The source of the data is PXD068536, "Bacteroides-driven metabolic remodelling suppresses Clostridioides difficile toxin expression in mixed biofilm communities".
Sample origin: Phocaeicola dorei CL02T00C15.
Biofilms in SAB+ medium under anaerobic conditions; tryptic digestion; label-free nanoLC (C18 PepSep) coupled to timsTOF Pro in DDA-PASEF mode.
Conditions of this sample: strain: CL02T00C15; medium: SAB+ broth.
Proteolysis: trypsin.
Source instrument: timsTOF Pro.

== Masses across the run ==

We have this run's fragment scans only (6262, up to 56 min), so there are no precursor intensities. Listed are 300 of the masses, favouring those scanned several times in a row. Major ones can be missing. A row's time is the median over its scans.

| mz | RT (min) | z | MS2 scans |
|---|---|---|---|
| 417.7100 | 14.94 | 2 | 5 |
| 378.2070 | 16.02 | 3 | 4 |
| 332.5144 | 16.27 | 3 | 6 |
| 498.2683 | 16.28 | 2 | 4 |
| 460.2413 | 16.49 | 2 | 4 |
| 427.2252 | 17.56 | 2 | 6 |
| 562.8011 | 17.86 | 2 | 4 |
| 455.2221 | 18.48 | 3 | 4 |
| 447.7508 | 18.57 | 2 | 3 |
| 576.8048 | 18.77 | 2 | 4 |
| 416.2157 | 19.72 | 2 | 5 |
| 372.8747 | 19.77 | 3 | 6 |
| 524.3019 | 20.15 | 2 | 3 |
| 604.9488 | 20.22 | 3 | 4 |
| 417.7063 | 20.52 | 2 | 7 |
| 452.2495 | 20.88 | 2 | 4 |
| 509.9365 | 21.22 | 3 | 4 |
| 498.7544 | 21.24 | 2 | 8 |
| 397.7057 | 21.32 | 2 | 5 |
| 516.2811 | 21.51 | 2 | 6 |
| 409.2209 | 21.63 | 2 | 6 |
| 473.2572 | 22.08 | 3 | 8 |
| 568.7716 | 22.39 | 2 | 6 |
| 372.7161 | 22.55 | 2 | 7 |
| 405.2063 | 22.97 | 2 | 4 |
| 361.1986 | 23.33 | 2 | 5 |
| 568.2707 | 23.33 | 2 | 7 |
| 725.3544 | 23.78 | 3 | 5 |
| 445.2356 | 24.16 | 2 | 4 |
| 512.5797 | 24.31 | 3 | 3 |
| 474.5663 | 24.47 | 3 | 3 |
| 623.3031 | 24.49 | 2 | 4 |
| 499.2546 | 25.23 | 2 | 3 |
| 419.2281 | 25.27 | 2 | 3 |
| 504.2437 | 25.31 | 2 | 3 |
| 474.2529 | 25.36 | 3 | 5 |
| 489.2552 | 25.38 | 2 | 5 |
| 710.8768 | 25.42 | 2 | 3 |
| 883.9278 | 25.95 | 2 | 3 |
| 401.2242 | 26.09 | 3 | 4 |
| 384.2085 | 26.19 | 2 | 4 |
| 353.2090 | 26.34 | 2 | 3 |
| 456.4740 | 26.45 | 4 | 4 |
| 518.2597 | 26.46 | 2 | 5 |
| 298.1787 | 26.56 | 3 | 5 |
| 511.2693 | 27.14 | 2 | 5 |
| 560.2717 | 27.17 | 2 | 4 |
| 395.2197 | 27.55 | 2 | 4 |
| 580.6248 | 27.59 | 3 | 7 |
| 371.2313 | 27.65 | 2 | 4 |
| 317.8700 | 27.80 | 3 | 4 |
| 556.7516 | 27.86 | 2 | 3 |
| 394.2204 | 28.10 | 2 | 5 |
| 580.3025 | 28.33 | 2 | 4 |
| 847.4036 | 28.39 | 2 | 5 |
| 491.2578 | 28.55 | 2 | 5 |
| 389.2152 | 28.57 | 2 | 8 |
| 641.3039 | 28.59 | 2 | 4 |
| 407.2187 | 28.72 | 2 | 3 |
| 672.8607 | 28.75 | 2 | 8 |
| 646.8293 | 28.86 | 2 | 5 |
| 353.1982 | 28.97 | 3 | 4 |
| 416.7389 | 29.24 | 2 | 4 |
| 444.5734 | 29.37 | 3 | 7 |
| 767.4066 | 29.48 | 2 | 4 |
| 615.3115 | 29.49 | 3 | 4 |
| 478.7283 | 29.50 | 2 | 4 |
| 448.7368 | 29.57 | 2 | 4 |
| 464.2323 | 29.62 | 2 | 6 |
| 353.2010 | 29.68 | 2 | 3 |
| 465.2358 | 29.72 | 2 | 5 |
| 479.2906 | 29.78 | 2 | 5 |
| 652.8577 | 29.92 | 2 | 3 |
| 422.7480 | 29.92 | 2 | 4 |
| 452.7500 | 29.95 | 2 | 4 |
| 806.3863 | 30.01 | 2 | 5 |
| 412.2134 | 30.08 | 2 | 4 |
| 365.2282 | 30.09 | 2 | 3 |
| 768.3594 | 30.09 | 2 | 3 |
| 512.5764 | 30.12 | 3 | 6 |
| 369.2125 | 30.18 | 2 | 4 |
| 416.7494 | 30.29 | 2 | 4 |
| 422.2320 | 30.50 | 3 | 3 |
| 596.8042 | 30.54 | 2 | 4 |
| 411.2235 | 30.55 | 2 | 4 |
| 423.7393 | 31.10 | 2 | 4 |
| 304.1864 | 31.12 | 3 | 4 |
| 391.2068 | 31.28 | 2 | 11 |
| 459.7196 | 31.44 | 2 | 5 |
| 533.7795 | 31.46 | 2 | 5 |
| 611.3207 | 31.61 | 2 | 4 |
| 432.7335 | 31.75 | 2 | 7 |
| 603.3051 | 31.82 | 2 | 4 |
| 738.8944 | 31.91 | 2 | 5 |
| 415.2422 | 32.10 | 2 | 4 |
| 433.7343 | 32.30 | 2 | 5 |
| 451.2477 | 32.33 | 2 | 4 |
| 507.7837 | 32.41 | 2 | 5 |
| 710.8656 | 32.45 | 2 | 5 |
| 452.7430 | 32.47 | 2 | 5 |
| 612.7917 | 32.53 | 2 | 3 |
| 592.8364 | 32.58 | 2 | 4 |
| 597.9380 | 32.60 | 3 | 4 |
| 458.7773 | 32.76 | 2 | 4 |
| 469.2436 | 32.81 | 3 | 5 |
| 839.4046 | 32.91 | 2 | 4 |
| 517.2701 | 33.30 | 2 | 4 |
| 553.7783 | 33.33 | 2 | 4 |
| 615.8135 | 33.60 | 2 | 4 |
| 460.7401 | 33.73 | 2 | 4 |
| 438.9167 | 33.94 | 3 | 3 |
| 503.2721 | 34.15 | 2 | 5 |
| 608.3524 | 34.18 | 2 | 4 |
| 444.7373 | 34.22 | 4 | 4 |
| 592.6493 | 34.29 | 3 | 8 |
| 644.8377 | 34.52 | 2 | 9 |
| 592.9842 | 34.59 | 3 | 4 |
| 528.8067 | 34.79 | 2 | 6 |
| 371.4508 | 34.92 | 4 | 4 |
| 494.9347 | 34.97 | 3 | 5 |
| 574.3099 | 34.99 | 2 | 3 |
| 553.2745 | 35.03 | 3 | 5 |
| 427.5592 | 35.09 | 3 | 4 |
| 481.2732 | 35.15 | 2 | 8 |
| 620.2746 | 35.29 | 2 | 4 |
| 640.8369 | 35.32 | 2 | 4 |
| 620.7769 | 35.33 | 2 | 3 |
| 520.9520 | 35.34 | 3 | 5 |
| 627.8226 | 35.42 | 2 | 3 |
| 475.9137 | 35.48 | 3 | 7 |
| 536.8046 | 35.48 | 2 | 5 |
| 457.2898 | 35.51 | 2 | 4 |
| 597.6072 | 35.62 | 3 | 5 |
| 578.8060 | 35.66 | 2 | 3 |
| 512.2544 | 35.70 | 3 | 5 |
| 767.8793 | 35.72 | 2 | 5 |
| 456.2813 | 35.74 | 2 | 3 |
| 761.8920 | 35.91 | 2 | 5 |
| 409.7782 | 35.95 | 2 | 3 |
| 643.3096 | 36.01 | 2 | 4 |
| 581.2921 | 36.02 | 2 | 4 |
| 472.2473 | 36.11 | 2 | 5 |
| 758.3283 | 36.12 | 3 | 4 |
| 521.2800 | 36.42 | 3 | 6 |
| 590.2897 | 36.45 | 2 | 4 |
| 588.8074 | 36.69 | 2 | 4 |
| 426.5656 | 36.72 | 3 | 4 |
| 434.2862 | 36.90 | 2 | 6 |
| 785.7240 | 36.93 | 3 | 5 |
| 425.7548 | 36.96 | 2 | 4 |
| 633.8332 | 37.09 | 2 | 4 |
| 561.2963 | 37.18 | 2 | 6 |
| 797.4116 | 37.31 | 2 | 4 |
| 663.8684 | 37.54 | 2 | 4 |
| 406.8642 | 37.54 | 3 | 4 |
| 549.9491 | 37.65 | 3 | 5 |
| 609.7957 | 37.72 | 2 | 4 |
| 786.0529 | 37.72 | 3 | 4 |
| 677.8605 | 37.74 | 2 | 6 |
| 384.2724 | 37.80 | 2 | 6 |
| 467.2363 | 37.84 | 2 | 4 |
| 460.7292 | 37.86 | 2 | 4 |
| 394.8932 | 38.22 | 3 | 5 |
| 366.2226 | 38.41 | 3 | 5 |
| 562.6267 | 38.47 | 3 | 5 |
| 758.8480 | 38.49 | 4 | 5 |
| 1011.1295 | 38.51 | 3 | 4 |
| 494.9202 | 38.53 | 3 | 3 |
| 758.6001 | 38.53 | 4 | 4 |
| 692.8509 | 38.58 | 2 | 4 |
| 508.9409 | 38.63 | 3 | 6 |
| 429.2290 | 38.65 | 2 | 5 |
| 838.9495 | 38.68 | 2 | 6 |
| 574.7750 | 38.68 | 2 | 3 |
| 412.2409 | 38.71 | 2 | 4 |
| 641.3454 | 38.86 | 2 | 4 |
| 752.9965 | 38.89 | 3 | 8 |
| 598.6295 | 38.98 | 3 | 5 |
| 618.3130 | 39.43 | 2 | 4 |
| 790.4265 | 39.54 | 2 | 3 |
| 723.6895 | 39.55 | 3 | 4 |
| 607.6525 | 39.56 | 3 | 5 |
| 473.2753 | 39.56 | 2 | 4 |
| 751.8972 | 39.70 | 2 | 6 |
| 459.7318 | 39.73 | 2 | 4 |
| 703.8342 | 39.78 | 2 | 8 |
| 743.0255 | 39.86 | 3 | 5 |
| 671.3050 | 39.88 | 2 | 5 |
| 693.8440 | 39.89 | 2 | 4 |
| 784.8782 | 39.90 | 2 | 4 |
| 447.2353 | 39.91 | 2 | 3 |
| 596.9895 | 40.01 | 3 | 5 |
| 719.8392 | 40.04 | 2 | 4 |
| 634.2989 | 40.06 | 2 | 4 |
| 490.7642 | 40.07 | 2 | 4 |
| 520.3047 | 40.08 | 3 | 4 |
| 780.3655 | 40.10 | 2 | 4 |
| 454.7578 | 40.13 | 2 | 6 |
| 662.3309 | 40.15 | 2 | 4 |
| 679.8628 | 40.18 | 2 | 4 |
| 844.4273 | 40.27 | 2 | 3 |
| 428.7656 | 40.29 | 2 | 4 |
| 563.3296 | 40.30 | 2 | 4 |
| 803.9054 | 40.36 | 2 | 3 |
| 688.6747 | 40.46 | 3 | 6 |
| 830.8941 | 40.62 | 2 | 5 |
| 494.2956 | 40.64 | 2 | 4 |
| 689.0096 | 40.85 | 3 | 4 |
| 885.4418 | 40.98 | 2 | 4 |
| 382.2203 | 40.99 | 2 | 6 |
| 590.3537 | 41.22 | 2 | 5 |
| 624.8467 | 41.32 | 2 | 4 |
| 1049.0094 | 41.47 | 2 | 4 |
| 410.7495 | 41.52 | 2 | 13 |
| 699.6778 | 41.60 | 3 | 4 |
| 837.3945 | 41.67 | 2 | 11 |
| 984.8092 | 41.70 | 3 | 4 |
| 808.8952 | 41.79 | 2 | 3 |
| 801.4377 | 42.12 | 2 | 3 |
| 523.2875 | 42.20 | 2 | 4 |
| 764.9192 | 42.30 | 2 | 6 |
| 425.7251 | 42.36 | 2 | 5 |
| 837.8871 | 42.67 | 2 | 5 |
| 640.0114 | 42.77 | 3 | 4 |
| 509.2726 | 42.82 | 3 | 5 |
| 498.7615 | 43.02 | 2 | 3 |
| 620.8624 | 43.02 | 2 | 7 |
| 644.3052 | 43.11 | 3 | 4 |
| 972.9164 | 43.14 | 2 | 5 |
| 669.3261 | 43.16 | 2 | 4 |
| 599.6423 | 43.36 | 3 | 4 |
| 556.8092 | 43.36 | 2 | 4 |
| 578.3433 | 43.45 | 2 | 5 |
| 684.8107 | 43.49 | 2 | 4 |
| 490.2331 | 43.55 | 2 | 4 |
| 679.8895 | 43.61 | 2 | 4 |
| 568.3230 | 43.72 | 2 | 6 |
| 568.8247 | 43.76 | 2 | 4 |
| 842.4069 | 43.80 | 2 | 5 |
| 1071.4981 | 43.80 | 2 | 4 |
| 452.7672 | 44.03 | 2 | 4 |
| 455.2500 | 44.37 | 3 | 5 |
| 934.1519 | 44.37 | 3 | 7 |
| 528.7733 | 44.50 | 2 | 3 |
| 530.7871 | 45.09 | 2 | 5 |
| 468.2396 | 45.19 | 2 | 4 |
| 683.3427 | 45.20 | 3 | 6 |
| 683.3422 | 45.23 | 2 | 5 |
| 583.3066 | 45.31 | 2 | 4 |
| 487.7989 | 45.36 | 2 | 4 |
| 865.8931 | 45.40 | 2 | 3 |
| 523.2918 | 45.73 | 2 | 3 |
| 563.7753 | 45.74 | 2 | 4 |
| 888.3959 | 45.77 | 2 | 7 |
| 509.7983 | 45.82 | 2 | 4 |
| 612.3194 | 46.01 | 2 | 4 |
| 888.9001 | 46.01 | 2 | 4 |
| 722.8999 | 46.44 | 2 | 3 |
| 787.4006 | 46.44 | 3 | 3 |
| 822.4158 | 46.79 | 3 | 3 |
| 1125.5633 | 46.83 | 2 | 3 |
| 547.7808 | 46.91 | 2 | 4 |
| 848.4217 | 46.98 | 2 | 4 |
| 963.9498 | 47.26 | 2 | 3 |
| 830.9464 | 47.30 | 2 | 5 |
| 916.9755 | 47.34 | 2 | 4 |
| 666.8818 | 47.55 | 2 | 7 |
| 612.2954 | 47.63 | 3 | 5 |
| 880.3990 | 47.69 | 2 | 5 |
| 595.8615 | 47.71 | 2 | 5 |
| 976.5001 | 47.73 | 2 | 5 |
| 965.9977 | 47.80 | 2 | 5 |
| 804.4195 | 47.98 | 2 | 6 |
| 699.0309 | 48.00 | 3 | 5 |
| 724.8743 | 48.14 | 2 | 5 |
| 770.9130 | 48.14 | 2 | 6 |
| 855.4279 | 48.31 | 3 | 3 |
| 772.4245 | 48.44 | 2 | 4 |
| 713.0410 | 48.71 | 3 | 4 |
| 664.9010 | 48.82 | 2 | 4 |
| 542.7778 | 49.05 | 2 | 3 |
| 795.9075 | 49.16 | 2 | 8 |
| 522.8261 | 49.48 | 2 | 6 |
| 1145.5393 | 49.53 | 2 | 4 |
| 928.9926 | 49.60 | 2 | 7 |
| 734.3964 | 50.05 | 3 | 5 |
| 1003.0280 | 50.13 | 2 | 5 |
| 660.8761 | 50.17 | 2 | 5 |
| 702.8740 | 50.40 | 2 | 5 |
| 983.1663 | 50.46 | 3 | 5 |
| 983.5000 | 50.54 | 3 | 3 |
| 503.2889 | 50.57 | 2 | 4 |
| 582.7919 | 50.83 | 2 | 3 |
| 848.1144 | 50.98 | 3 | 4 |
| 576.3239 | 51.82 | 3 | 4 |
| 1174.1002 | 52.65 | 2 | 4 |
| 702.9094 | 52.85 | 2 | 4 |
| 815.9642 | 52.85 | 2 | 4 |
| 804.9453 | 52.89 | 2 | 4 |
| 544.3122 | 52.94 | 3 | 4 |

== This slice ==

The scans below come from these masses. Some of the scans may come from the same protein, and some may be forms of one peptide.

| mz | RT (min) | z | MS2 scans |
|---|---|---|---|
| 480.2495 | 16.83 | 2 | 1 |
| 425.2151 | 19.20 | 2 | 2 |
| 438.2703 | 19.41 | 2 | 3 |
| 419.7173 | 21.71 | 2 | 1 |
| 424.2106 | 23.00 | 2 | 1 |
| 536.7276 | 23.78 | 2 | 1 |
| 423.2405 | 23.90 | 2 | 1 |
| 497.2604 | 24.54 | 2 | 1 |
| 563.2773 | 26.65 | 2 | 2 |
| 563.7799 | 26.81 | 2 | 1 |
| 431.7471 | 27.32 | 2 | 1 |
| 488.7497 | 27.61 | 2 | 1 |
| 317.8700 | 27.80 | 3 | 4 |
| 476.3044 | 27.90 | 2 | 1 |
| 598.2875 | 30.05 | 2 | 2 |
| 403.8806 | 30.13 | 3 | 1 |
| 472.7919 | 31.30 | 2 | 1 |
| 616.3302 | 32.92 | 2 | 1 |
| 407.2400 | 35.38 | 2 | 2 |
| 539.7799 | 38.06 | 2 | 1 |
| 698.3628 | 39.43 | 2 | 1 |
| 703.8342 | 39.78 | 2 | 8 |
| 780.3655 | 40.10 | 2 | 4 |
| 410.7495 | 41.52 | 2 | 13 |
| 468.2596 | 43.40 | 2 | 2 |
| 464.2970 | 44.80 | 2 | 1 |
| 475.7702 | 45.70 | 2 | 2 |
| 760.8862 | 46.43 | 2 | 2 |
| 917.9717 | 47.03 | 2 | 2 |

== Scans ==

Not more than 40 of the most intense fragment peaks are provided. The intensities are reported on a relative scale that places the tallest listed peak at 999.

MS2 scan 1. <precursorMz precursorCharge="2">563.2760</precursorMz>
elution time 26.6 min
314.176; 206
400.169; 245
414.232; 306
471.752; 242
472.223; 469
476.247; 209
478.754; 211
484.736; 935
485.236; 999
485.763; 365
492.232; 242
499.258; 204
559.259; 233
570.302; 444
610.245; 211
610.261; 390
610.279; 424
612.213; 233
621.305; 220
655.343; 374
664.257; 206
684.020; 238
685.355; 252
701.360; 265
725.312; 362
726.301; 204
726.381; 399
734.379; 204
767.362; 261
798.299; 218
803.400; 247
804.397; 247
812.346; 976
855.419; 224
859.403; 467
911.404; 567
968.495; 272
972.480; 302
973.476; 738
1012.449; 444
Best candidate: LTVSDEYNGK [95%]
From: Large ribosomal subunit protein bL34 (rpmH, A0A076IXD8)
Marked peaks: {"610.28": "y5", "725.31": "y6", "812.35": "y7", "911.40": "y8", "1012.45": "y9"}

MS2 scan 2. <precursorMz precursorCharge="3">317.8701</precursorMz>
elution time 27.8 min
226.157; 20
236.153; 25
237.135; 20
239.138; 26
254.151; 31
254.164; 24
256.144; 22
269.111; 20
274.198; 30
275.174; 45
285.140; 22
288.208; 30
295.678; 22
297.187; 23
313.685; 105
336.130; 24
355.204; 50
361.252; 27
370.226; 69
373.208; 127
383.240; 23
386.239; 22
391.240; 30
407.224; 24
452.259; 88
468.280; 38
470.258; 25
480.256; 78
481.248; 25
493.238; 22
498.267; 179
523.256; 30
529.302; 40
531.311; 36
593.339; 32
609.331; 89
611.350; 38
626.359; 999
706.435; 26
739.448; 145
Best candidate: VLLPRPEK [99%]
From: Polyribonucleotide nucleotidyltransferase (pnp, A0AA37KL73)
Marked peaks: {"313.69": "y5++", "355.20": "y3-H2O", "370.23": "y6++", "373.21": "y3", "480.26": "int. PRPE", "529.30": "y4", "609.33": "y5-NH3", "626.36": "y5", "739.45": "y6"}

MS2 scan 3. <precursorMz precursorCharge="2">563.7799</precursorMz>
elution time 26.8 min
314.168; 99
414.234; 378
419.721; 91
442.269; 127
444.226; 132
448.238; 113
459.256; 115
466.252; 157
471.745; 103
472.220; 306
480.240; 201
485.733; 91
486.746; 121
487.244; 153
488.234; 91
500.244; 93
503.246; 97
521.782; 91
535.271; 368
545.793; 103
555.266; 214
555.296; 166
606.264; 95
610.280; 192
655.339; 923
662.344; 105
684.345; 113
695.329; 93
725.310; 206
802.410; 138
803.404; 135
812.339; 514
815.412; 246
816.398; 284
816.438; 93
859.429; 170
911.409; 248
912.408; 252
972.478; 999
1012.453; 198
Best candidate: LTVSDEYNGK with an M+1 precursor [99%]
From: Large ribosomal subunit protein bL34 (rpmH, A0A076IXD8)
Marked peaks: {"610.28": "y5", "725.31": "y6", "812.34": "y7", "911.41": "y8", "912.41": "y8 M+1", "1012.45": "y9"}

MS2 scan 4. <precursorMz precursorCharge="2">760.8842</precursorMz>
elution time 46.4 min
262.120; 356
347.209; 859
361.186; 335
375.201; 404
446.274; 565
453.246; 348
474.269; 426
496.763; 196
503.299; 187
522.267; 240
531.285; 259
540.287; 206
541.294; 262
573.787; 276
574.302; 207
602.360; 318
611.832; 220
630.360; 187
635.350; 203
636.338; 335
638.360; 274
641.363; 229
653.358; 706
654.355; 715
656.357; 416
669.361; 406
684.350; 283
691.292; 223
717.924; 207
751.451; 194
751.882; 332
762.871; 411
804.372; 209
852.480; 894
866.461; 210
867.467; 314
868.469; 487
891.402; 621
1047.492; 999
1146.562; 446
Best candidate: GFGIVGVSLDENADK [99%]
From: AhpC/TSA family protein (CE91St7_38540, A0A0K2HN47)
Marked peaks: {"262.12": "b3", "347.21": "a4", "375.20": "b4", "446.27": "a5", "474.27": "b5", "573.79": "y11++", "602.36": "a7", "630.36": "b7", "691.29": "y6", "751.88": "precursor-H2O++", "804.37": "y7", "891.40": "y8", "1047.49": "y10", "1146.56": "y11"}

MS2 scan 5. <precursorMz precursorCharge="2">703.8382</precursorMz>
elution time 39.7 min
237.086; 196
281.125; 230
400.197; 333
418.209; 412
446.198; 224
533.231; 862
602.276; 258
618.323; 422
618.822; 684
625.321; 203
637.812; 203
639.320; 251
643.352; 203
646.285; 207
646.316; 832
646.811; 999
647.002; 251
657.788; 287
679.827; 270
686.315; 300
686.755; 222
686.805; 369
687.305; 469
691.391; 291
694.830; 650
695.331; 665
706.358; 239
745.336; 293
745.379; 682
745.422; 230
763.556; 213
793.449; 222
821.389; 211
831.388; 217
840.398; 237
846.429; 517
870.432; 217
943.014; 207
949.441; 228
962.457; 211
Best candidate: unassigned

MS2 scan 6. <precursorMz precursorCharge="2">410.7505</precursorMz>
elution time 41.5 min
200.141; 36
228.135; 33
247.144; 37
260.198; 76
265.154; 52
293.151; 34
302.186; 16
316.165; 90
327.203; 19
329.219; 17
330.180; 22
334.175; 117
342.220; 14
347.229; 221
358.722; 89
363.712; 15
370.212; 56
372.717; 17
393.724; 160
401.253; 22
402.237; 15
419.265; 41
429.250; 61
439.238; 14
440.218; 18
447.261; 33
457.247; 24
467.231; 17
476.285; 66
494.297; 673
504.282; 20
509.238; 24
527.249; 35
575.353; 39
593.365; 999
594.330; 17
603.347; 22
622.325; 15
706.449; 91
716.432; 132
Best candidate: no peptide assigned

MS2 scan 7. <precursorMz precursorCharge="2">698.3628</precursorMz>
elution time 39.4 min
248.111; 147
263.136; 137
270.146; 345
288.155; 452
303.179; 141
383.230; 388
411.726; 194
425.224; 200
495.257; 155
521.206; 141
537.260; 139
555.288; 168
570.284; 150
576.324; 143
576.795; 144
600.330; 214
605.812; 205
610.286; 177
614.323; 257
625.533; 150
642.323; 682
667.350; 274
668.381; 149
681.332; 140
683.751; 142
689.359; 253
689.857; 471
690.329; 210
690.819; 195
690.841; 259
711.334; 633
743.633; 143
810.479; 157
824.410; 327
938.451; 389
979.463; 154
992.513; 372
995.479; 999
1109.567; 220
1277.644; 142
Best candidate: SVTIGNLTDAYNK [99%]
From: Dihydrofolate reductase (E1J06_03775, A0AAX2R0D8)
Marked peaks: {"270.15": "b3-H2O", "288.16": "b3", "383.23": "b4-H2O", "495.26": "y4", "610.29": "y5", "689.36": "precursor-H2O++", "689.86": "precursor-NH3++", "711.33": "y6", "824.41": "y7", "938.45": "y8", "995.48": "y9"}

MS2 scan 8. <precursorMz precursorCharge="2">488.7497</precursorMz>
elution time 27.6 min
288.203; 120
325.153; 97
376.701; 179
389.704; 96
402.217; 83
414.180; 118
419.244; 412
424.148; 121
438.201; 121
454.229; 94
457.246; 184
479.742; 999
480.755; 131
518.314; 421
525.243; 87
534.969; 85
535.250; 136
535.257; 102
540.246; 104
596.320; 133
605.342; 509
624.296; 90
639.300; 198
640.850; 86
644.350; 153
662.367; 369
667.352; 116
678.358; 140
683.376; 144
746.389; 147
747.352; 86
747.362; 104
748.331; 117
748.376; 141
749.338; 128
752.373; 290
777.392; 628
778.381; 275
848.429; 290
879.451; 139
Best candidate: QADGSVMLR [99%]
From: Polyribonucleotide nucleotidyltransferase (pnp, A0AA37KL73)
Marked peaks: {"288.20": "y2", "402.22": "y3-NH3", "419.24": "y3", "479.74": "precursor-H2O++", "518.31": "y4", "540.25": "b6-H2O", "605.34": "y5", "644.35": "y6-H2O", "662.37": "y6", "777.39": "y7", "848.43": "y8"}

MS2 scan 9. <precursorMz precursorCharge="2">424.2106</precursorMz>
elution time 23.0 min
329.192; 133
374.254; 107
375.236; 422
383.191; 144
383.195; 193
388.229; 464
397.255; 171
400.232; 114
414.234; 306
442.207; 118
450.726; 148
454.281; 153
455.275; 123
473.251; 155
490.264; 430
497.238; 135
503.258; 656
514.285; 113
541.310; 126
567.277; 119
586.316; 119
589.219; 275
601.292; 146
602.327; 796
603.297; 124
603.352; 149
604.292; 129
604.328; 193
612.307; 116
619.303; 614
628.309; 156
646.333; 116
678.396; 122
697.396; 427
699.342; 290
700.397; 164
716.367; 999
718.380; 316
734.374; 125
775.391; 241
Best candidate: MNVDNVR [90%]
From: PadR family transcriptional regulator (FSA04_01430, A0A5C6KK83)
Marked peaks: {"388.23": "y3", "503.26": "y4", "602.33": "y5", "699.34": "y6-NH3", "716.37": "y6"}

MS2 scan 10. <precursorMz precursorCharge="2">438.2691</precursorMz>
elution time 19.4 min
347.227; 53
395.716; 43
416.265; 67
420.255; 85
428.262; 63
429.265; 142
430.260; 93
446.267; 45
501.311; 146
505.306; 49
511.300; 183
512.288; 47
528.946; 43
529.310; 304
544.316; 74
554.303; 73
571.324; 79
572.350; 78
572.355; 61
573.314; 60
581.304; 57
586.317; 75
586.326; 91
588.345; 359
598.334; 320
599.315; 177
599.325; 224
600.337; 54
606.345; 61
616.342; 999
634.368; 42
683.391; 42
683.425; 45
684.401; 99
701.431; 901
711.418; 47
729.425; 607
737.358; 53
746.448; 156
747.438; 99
Best candidate: RITGTSLK [99%]
From: Small ribosomal subunit protein bS18 (rpsR, A0A076IS16)
Marked peaks: {"347.23": "y3", "428.26": "b4", "429.27": "precursor-H2O++", "501.31": "a5", "511.30": "b5-H2O", "512.29": "b5-NH3", "529.31": "b5", "588.35": "a6", "598.33": "b6-H2O", "599.32": "b6-NH3", "606.35": "y6", "616.34": "b6", "701.43": "a7", "711.42": "b7-H2O", "729.43": "b7"}

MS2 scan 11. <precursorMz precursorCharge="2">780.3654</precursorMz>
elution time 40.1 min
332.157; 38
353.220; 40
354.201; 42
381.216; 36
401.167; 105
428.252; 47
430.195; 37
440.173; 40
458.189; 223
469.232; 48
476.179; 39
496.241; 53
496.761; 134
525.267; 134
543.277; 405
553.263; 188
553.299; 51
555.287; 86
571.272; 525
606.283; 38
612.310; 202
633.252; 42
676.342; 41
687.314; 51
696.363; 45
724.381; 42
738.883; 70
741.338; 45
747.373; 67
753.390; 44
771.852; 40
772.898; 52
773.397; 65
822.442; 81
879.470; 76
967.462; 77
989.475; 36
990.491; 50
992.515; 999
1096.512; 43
Best candidate: VSYNEGYAEQMLR [90%]
From: Dihydrofolate reductase (E1J06_03775, A0AAX2R0D8)
Marked peaks: {"332.16": "b3-H2O", "633.25": "b6-NH3", "676.34": "y5", "687.31": "y11++", "747.37": "y6", "771.85": "precursor-NH3++", "967.46": "y8", "1096.51": "y9"}

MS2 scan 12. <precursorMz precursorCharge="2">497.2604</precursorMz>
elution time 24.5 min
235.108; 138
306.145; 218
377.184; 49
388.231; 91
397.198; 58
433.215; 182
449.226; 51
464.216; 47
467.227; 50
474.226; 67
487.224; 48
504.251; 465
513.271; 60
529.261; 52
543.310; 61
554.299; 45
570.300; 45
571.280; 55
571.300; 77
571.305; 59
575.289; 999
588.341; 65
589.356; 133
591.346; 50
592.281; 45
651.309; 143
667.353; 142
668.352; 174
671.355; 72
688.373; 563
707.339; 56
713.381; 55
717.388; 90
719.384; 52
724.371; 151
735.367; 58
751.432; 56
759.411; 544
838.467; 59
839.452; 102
Best candidate: AYAIAASGNR [99%]
From: Polyribonucleotide nucleotidyltransferase (pnp, A0AA37KL73)
Marked peaks: {"235.11": "b2", "306.15": "b3", "433.22": "y4", "487.22": "y5-NH3", "504.25": "y5", "575.29": "y6", "688.37": "y7", "759.41": "y8"}

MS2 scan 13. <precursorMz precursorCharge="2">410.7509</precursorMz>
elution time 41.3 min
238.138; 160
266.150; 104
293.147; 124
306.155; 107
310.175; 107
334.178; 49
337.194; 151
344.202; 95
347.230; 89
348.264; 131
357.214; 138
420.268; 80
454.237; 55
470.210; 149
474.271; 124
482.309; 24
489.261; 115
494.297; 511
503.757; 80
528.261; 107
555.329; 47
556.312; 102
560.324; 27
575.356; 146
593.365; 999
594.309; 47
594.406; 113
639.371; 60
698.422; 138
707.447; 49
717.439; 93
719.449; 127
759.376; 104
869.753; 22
Best candidate: no peptide assigned

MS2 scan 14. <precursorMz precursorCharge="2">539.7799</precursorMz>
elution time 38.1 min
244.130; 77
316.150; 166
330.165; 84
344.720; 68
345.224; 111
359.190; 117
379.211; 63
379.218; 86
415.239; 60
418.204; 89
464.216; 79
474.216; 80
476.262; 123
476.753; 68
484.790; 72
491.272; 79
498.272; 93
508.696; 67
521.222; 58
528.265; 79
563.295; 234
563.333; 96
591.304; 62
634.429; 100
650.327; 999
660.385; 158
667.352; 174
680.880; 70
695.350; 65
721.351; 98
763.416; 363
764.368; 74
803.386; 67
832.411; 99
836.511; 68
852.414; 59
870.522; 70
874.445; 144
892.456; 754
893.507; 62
Best candidate: SVELSSMGIR [99%]
From: Aspartate--ammonia ligase (asnA, A0A5C6L8S6)
Marked peaks: {"316.15": "b3", "330.17": "int. ELS", "345.22": "y3", "476.26": "y4", "563.30": "y5", "650.33": "y6", "763.42": "y7", "874.45": "y8-H2O", "892.46": "y8"}

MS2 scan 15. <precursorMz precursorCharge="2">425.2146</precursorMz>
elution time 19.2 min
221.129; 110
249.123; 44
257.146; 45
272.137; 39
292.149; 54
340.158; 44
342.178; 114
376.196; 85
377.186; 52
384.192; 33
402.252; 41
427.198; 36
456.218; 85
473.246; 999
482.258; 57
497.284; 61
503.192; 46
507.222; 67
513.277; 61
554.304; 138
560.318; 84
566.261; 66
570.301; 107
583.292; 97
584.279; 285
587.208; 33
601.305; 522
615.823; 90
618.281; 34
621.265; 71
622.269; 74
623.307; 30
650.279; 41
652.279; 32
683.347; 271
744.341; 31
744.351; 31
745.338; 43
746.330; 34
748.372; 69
Best candidate: TFQPSNR [99%]
From: Large ribosomal subunit protein bL34 (rpmH, A0A076IXD8)
Marked peaks: {"221.13": "a2", "249.12": "b2", "272.14": "y2-NH3", "292.15": "y5-H2O++", "376.20": "y3", "473.25": "y4", "583.29": "y5-H2O", "584.28": "y5-NH3", "601.31": "y5", "748.37": "y6"}

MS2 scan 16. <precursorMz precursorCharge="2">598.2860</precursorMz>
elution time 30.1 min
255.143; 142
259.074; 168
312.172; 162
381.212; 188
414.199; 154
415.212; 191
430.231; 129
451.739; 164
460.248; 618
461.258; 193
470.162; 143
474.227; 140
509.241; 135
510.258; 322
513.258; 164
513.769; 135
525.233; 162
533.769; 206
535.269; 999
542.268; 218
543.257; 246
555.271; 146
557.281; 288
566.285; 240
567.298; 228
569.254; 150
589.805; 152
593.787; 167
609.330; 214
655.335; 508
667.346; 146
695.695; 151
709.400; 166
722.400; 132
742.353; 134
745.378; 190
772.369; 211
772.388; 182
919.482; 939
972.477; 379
Best candidate: EM(ox)PNVVEAYK [99%]
From: AhpC/TSA family protein (CE91St7_38540, A0A0K2HN47)
Marked peaks: {"259.07": "b2-H2O", "381.21": "y3", "451.74": "y8-NH3++", "460.25": "y8++", "470.16": "b4-H2O", "510.26": "y4", "533.77": "y9++", "566.29": "precursor-CH4SO++", "609.33": "y5", "919.48": "y8"}

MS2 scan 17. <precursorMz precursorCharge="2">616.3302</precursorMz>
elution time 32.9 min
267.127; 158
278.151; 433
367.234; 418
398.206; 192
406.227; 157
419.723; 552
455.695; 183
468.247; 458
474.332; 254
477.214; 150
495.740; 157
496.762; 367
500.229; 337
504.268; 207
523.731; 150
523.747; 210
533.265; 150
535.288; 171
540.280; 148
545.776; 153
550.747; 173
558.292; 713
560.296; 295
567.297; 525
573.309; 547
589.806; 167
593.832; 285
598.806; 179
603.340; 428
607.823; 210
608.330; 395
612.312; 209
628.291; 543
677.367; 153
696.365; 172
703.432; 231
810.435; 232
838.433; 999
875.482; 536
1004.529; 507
Best candidate: LNEGDTQLTLK [90%]
From: Nitronate monooxygenase (FSA04_01555, A0A5C6LJG6)
Marked peaks: {"474.33": "y4", "607.82": "precursor-NH3++", "703.43": "y6", "875.48": "y8", "1004.53": "y9"}

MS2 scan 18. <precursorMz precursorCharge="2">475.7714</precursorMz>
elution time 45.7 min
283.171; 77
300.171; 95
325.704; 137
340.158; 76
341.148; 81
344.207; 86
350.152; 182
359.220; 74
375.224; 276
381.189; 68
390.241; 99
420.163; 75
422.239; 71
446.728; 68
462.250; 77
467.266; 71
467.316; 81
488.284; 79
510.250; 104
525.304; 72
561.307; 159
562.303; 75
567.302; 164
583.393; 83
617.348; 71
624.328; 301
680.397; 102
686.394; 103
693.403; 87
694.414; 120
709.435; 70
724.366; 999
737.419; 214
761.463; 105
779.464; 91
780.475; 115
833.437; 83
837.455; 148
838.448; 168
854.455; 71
Best candidate: IIYWLDK [95%]
From: Dihydrofolate reductase (E1J06_03775, A0AAX2R0D8)
Marked peaks: {"375.22": "y3", "390.24": "b3", "561.31": "y4", "724.37": "y5", "837.46": "y6"}

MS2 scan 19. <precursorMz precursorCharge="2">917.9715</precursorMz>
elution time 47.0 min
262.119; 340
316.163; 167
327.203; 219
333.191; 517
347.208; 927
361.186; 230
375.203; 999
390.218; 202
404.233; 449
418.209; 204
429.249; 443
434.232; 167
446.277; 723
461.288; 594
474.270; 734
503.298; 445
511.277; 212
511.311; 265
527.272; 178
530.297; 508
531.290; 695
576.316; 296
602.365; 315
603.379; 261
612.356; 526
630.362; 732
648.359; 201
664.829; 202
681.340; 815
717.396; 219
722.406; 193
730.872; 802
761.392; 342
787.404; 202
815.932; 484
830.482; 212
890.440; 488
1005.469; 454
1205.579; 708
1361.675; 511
Compared with scan 4, the neutral mass is about 314.17 Da heavier. Recurring here: that scan's b3, b4, b5 and b7. Shifted by that mass, divided by the ion's charge: that scan's y6 to 1005.47 (y8 here), y8 to 1205.58 (y10 here), y10 to 1361.68 (y12 here), y11++ to 730.87 (y13++ here).
Best candidate: GFGIVGVSLDENADKWK [99%]
From: AhpC/TSA family protein (CE91St7_38540, A0A0K2HN47)
Marked peaks: {"262.12": "b3", "316.16": "y2-NH3", "327.20": "int. GIVG", "333.19": "y2", "347.21": "a4", "375.20": "b4", "446.28": "a5", "461.29": "y3", "474.27": "b5", "503.30": "a6", "531.29": "b6", "576.32": "y4", "602.37": "a7", "612.36": "b7-H2O", "630.36": "b7", "681.34": "y12++", "717.40": "b8", "730.87": "y13++", "761.39": "y6", "787.40": "y14++", "815.93": "y15++", "830.48": "b9", "890.44": "y7", "1005.47": "y8", "1205.58": "y10", "1361.68": "y12"}

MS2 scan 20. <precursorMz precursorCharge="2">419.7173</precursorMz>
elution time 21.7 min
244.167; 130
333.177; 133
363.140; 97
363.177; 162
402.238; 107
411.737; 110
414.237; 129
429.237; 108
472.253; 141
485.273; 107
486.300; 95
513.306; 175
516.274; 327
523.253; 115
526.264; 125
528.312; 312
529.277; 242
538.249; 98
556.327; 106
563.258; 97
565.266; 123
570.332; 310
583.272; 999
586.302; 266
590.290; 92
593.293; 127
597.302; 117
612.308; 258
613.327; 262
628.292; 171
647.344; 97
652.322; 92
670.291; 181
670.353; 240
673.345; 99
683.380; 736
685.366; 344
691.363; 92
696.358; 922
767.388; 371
Best candidate: AAIYSGEK [75%]
From: Gfo/Idh/MocA family oxidoreductase (QNN11_06760, A0AA95HX65), if the peptide is right
Marked peaks: {"333.18": "y3", "565.27": "y5-H2O", "583.27": "y5", "696.36": "y6", "767.39": "y7"}

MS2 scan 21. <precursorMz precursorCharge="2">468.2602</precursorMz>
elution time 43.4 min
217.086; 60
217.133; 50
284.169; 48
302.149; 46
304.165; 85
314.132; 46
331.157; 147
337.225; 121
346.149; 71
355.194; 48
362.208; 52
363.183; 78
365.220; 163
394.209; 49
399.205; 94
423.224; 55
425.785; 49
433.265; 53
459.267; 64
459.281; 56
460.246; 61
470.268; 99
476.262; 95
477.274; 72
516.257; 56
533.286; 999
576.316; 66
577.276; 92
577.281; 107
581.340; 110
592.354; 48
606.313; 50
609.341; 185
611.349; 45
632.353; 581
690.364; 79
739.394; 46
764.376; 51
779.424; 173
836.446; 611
Best candidate: VGFVGLGMR [99%]
From: Gfo/Idh/MocA family oxidoreductase (QNN11_06760, A0AA95HX65)
Marked peaks: {"304.17": "b3", "346.15": "y3-NH3", "363.18": "y3", "476.26": "y4", "516.26": "y5-NH3", "533.29": "y5", "632.35": "y6", "779.42": "y7", "836.45": "y8"}

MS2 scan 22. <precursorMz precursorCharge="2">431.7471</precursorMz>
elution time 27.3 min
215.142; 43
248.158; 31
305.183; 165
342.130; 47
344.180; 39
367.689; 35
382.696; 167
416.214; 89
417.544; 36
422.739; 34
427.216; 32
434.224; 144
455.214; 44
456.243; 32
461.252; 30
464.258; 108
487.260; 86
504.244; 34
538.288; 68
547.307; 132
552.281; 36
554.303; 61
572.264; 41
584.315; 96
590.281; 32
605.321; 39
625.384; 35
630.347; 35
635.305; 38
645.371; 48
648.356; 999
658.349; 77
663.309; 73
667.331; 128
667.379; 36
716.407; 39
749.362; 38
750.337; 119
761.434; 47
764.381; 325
Best candidate: TITLETGK [99%]
From: Polyribonucleotide nucleotidyltransferase (pnp, A0AA37KL73)
Marked peaks: {"215.14": "b2", "305.18": "y3", "344.18": "int. TLE", "416.21": "y4-H2O", "422.74": "precursor-H2O++", "434.22": "y4", "547.31": "y5", "630.35": "y6-H2O", "648.36": "y6", "761.43": "y7"}

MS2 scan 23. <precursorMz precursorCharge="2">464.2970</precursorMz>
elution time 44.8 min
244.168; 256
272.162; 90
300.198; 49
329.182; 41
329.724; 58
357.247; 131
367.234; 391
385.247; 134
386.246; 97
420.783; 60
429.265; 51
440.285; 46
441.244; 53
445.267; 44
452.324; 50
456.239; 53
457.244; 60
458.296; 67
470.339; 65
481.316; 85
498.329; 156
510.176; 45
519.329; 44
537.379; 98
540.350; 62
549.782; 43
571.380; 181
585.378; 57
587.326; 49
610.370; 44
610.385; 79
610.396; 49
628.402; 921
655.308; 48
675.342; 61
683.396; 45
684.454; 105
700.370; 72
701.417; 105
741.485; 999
Best candidate: SVLGLTIPK [99%]
From: Gfo/Idh/MocA family oxidoreductase (QNN11_06760, A0AA95HX65)
Marked peaks: {"244.17": "y2", "272.16": "int. GLT", "357.25": "y3", "385.25": "int. LGLT", "420.78": "y8++", "440.29": "y4-H2O", "458.30": "y4", "571.38": "y5", "610.40": "y6-H2O", "628.40": "y6", "741.49": "y7"}

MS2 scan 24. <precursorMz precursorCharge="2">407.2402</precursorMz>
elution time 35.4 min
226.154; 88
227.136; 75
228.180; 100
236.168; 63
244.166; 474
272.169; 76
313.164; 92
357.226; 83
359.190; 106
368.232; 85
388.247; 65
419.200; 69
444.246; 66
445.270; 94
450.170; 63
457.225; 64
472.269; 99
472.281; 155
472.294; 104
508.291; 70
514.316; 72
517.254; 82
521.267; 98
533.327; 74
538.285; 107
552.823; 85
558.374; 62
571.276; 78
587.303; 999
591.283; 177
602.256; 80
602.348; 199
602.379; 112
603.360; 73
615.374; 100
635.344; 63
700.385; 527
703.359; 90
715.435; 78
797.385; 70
Best candidate: LLDIDPK [99%]
From: Polyribonucleotide nucleotidyltransferase (pnp, A0AA37KL73)
Marked peaks: {"226.15": "y2-H2O", "227.14": "y2-NH3", "244.17": "y2", "359.19": "y3", "472.28": "y4", "587.30": "y5", "700.39": "y6"}

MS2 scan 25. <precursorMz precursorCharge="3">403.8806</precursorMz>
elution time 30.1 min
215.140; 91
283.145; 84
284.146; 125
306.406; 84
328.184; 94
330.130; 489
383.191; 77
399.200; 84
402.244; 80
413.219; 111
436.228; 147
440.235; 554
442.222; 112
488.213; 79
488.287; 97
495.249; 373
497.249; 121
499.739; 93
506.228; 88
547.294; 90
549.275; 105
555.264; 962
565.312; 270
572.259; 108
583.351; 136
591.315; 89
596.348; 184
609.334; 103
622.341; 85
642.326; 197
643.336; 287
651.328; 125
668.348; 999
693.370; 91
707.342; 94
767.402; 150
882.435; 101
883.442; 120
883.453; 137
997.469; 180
Best candidate: IVDDVLDQHR [99%]
From: Polyribonucleotide nucleotidyltransferase (pnp, A0AA37KL73)
Marked peaks: {"328.18": "b3", "330.13": "int. VDD", "440.24": "y3", "555.26": "y4", "651.33": "y5-NH3", "668.35": "y5", "767.40": "y6", "882.44": "y7", "997.47": "y8"}

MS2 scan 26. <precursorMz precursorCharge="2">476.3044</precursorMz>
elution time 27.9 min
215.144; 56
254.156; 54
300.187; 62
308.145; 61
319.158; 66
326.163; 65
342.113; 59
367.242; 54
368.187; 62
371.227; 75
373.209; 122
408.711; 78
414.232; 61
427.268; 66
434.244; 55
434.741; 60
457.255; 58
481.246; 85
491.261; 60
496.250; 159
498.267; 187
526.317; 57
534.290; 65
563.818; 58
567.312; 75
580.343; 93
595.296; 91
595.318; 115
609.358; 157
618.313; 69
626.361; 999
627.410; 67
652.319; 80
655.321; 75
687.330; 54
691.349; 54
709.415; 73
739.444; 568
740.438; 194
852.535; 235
The same neutral mass as scan 2, in a different charge state and at about the same time. Recurring here: that scan's y3, y5 and y6.
Best candidate: VLLPRPEK [99%]
From: Polyribonucleotide nucleotidyltransferase (pnp, A0AA37KL73)
Marked peaks: {"373.21": "y3", "626.36": "y5", "739.44": "y6", "852.54": "y7"}

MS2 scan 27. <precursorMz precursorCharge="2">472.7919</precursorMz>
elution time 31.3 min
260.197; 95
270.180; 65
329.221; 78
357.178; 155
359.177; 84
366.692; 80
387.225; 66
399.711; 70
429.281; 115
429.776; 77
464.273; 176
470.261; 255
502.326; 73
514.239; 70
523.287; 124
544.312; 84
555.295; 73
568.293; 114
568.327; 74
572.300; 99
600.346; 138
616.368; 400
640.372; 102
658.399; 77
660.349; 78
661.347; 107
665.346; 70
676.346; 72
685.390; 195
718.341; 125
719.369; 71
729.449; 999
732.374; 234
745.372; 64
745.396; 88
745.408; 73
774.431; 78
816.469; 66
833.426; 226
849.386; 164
Best candidate: SKLNELLK [99%]
From: AhpC/TSA family protein (CE91St7_38540, A0A0K2HN47)
Marked peaks: {"260.20": "y2", "329.22": "b3", "357.18": "int. LNE", "429.28": "y7++", "464.27": "precursor-NH3++", "470.26": "int. LNEL", "502.33": "y4", "544.31": "a5", "572.30": "b5", "616.37": "y5", "685.39": "b6", "729.45": "y6"}

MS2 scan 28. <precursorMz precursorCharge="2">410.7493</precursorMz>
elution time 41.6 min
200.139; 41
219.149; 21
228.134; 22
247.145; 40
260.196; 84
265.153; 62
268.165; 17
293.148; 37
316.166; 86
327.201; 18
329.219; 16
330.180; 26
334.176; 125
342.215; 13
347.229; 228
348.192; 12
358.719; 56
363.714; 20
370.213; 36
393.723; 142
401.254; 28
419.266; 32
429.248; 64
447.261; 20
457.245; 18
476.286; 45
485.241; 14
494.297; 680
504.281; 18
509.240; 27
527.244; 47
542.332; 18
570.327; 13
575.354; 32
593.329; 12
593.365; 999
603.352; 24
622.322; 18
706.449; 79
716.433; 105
Best candidate: no peptide assigned

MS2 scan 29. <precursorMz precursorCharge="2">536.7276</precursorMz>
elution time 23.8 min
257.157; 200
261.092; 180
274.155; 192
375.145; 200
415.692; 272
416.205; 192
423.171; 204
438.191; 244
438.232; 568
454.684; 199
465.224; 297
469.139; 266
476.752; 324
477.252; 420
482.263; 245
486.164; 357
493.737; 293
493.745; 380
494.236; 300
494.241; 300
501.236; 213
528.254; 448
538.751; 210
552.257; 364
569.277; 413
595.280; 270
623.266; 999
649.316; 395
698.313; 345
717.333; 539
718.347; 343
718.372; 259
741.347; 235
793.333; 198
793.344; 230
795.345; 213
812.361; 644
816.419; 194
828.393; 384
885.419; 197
Best candidate: EMNEMYQK [99%]
From: AhpC/TSA family protein (CE91St7_38540, A0A0K2HN47)
Marked peaks: {"261.09": "b2", "423.17": "int. MYQ", "438.23": "y3", "486.16": "b4-H2O", "552.26": "y4-NH3", "569.28": "y4", "698.31": "y5", "795.35": "y6-NH3", "812.36": "y6"}

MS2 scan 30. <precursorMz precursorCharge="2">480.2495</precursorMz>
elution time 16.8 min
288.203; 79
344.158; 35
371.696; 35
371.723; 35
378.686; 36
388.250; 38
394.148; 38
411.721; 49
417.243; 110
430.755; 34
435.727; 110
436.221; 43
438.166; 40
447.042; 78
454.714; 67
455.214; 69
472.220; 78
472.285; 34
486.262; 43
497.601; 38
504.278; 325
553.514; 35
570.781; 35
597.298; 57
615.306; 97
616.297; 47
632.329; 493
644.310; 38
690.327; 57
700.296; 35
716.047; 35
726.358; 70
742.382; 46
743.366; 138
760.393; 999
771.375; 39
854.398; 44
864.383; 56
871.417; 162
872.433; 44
Best candidate: AQQQSEIR [99%]
From: Small ribosomal subunit protein bS18 (rpsR, A0A076IS16)
Marked peaks: {"288.20": "y2", "344.16": "int. QQS", "371.70": "y6-H2O++", "417.24": "y3", "435.73": "y7-H2O++", "436.22": "y7-NH3++", "486.26": "y4-H2O", "504.28": "y4", "615.31": "y5-NH3", "632.33": "y5", "742.38": "y6-H2O", "743.37": "y6-NH3", "760.39": "y6", "871.42": "y7-NH3"}

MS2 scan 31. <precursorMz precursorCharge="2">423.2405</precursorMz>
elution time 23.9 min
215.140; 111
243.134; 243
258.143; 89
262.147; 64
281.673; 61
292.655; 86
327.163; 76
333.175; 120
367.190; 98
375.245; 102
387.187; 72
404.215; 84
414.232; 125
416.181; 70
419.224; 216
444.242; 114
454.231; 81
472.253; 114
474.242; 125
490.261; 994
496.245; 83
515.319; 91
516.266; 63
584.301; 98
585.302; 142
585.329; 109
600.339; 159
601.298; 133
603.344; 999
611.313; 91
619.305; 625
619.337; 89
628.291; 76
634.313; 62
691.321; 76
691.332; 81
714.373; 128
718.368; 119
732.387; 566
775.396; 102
Best candidate: IEIAGTNK [99%]
From: Polyribonucleotide nucleotidyltransferase (pnp, A0AA37KL73)
Marked peaks: {"215.14": "a2", "243.13": "b2", "414.23": "precursor-H2O++", "419.22": "y4", "472.25": "y5-H2O", "490.26": "y5", "603.34": "y6", "714.37": "y7-H2O", "732.39": "y7"}

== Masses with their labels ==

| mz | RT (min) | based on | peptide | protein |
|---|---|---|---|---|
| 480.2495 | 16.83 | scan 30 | AQQQSEIR | rpsR |
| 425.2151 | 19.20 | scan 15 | TFQPSNR | rpmH |
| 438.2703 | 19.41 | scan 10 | RITGTSLK | rpsR |
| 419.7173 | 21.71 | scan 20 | AAIYSGEK (uncertain) | Gfo/Idh/MocA family oxidoreductase (A0AA95HX65), if the peptide is right |
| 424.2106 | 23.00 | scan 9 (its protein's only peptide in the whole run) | MNVDNVR | PadR family transcriptional regulator (A0A5C6KK83) (rests on one peptide) |
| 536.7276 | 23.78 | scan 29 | EMNEMYQK | AhpC/TSA family protein (A0A0K2HN47) |
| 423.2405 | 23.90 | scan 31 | IEIAGTNK | pnp |
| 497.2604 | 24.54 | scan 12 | AYAIAASGNR | pnp |
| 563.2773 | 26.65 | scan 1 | LTVSDEYNGK | rpmH |
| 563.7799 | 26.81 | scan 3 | LTVSDEYNGK with an M+1 precursor | rpmH |
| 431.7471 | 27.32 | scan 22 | TITLETGK | pnp |
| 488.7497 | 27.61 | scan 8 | QADGSVMLR | pnp |
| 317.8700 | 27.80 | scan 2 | VLLPRPEK | pnp |
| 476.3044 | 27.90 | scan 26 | VLLPRPEK | pnp |
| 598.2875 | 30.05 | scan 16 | EM(ox)PNVVEAYK | AhpC/TSA family protein (A0A0K2HN47) |
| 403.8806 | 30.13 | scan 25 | IVDDVLDQHR | pnp |
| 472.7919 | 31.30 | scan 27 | SKLNELLK | AhpC/TSA family protein (A0A0K2HN47) |
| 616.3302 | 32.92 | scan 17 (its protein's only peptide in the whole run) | LNEGDTQLTLK | Nitronate monooxygenase (A0A5C6LJG6) (rests on one peptide) |
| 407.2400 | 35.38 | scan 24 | LLDIDPK | pnp |
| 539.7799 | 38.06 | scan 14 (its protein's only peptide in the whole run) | SVELSSMGIR | asnA (rests on one peptide) |
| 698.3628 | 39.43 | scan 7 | SVTIGNLTDAYNK | Dihydrofolate reductase (A0AAX2R0D8) |
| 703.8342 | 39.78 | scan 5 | unknown | - |
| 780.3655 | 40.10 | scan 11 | VSYNEGYAEQMLR | Dihydrofolate reductase (A0AAX2R0D8) |
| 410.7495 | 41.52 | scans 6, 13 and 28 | unknown | - |
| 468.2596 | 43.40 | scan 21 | VGFVGLGMR | Gfo/Idh/MocA family oxidoreductase (A0AA95HX65) |
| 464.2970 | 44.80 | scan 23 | SVLGLTIPK | Gfo/Idh/MocA family oxidoreductase (A0AA95HX65) |
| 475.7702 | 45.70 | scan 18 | IIYWLDK | Dihydrofolate reductase (A0AAX2R0D8) |
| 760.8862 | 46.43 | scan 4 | GFGIVGVSLDENADK | AhpC/TSA family protein (A0A0K2HN47) |
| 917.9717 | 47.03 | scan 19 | GFGIVGVSLDENADKWK | AhpC/TSA family protein (A0A0K2HN47) |

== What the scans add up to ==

- Scans 1, 3 and 15: 2 peptides of Large ribosomal subunit protein bL34 (rpmH, A0A076IXD8). These scans cover residues 4-10 and 42-51 of its 51 residues.
- Scans 2, 8, 12, 22, 24, 25, 26 and 31: 7 peptides of Polyribonucleotide nucleotidyltransferase (pnp, A0AA37KL73). These scans cover residues 33-40, 44-52, 273-282, 385-394, 619-626, 701-707 and 717-724 of its 728 residues.
- Scans 4, 16, 19, 27 and 29: 5 peptides of AhpC/TSA family protein (CE91St7_38540, A0A0K2HN47). These scans cover residues 128-135, 269-278, 284-300 and 356-363 of its 363 residues.
- Scans 7, 11 and 18: 3 peptides of Dihydrofolate reductase (E1J06_03775, A0AAX2R0D8). These scans cover residues 244-250, 395-407 and 645-657 of its 670 residues.
- Scans 10 and 30: 2 peptides of Small ribosomal subunit protein bS18 (rpsR, A0A076IS16). These scans cover residues 2-9 and 56-63 of its 89 residues.
- Scans 21 and 23: 2 peptides of Gfo/Idh/MocA family oxidoreductase (QNN11_06760, A0AA95HX65). These scans cover residues 56-64 and 70-78 of its 521 residues. Scan 20 may belong here too.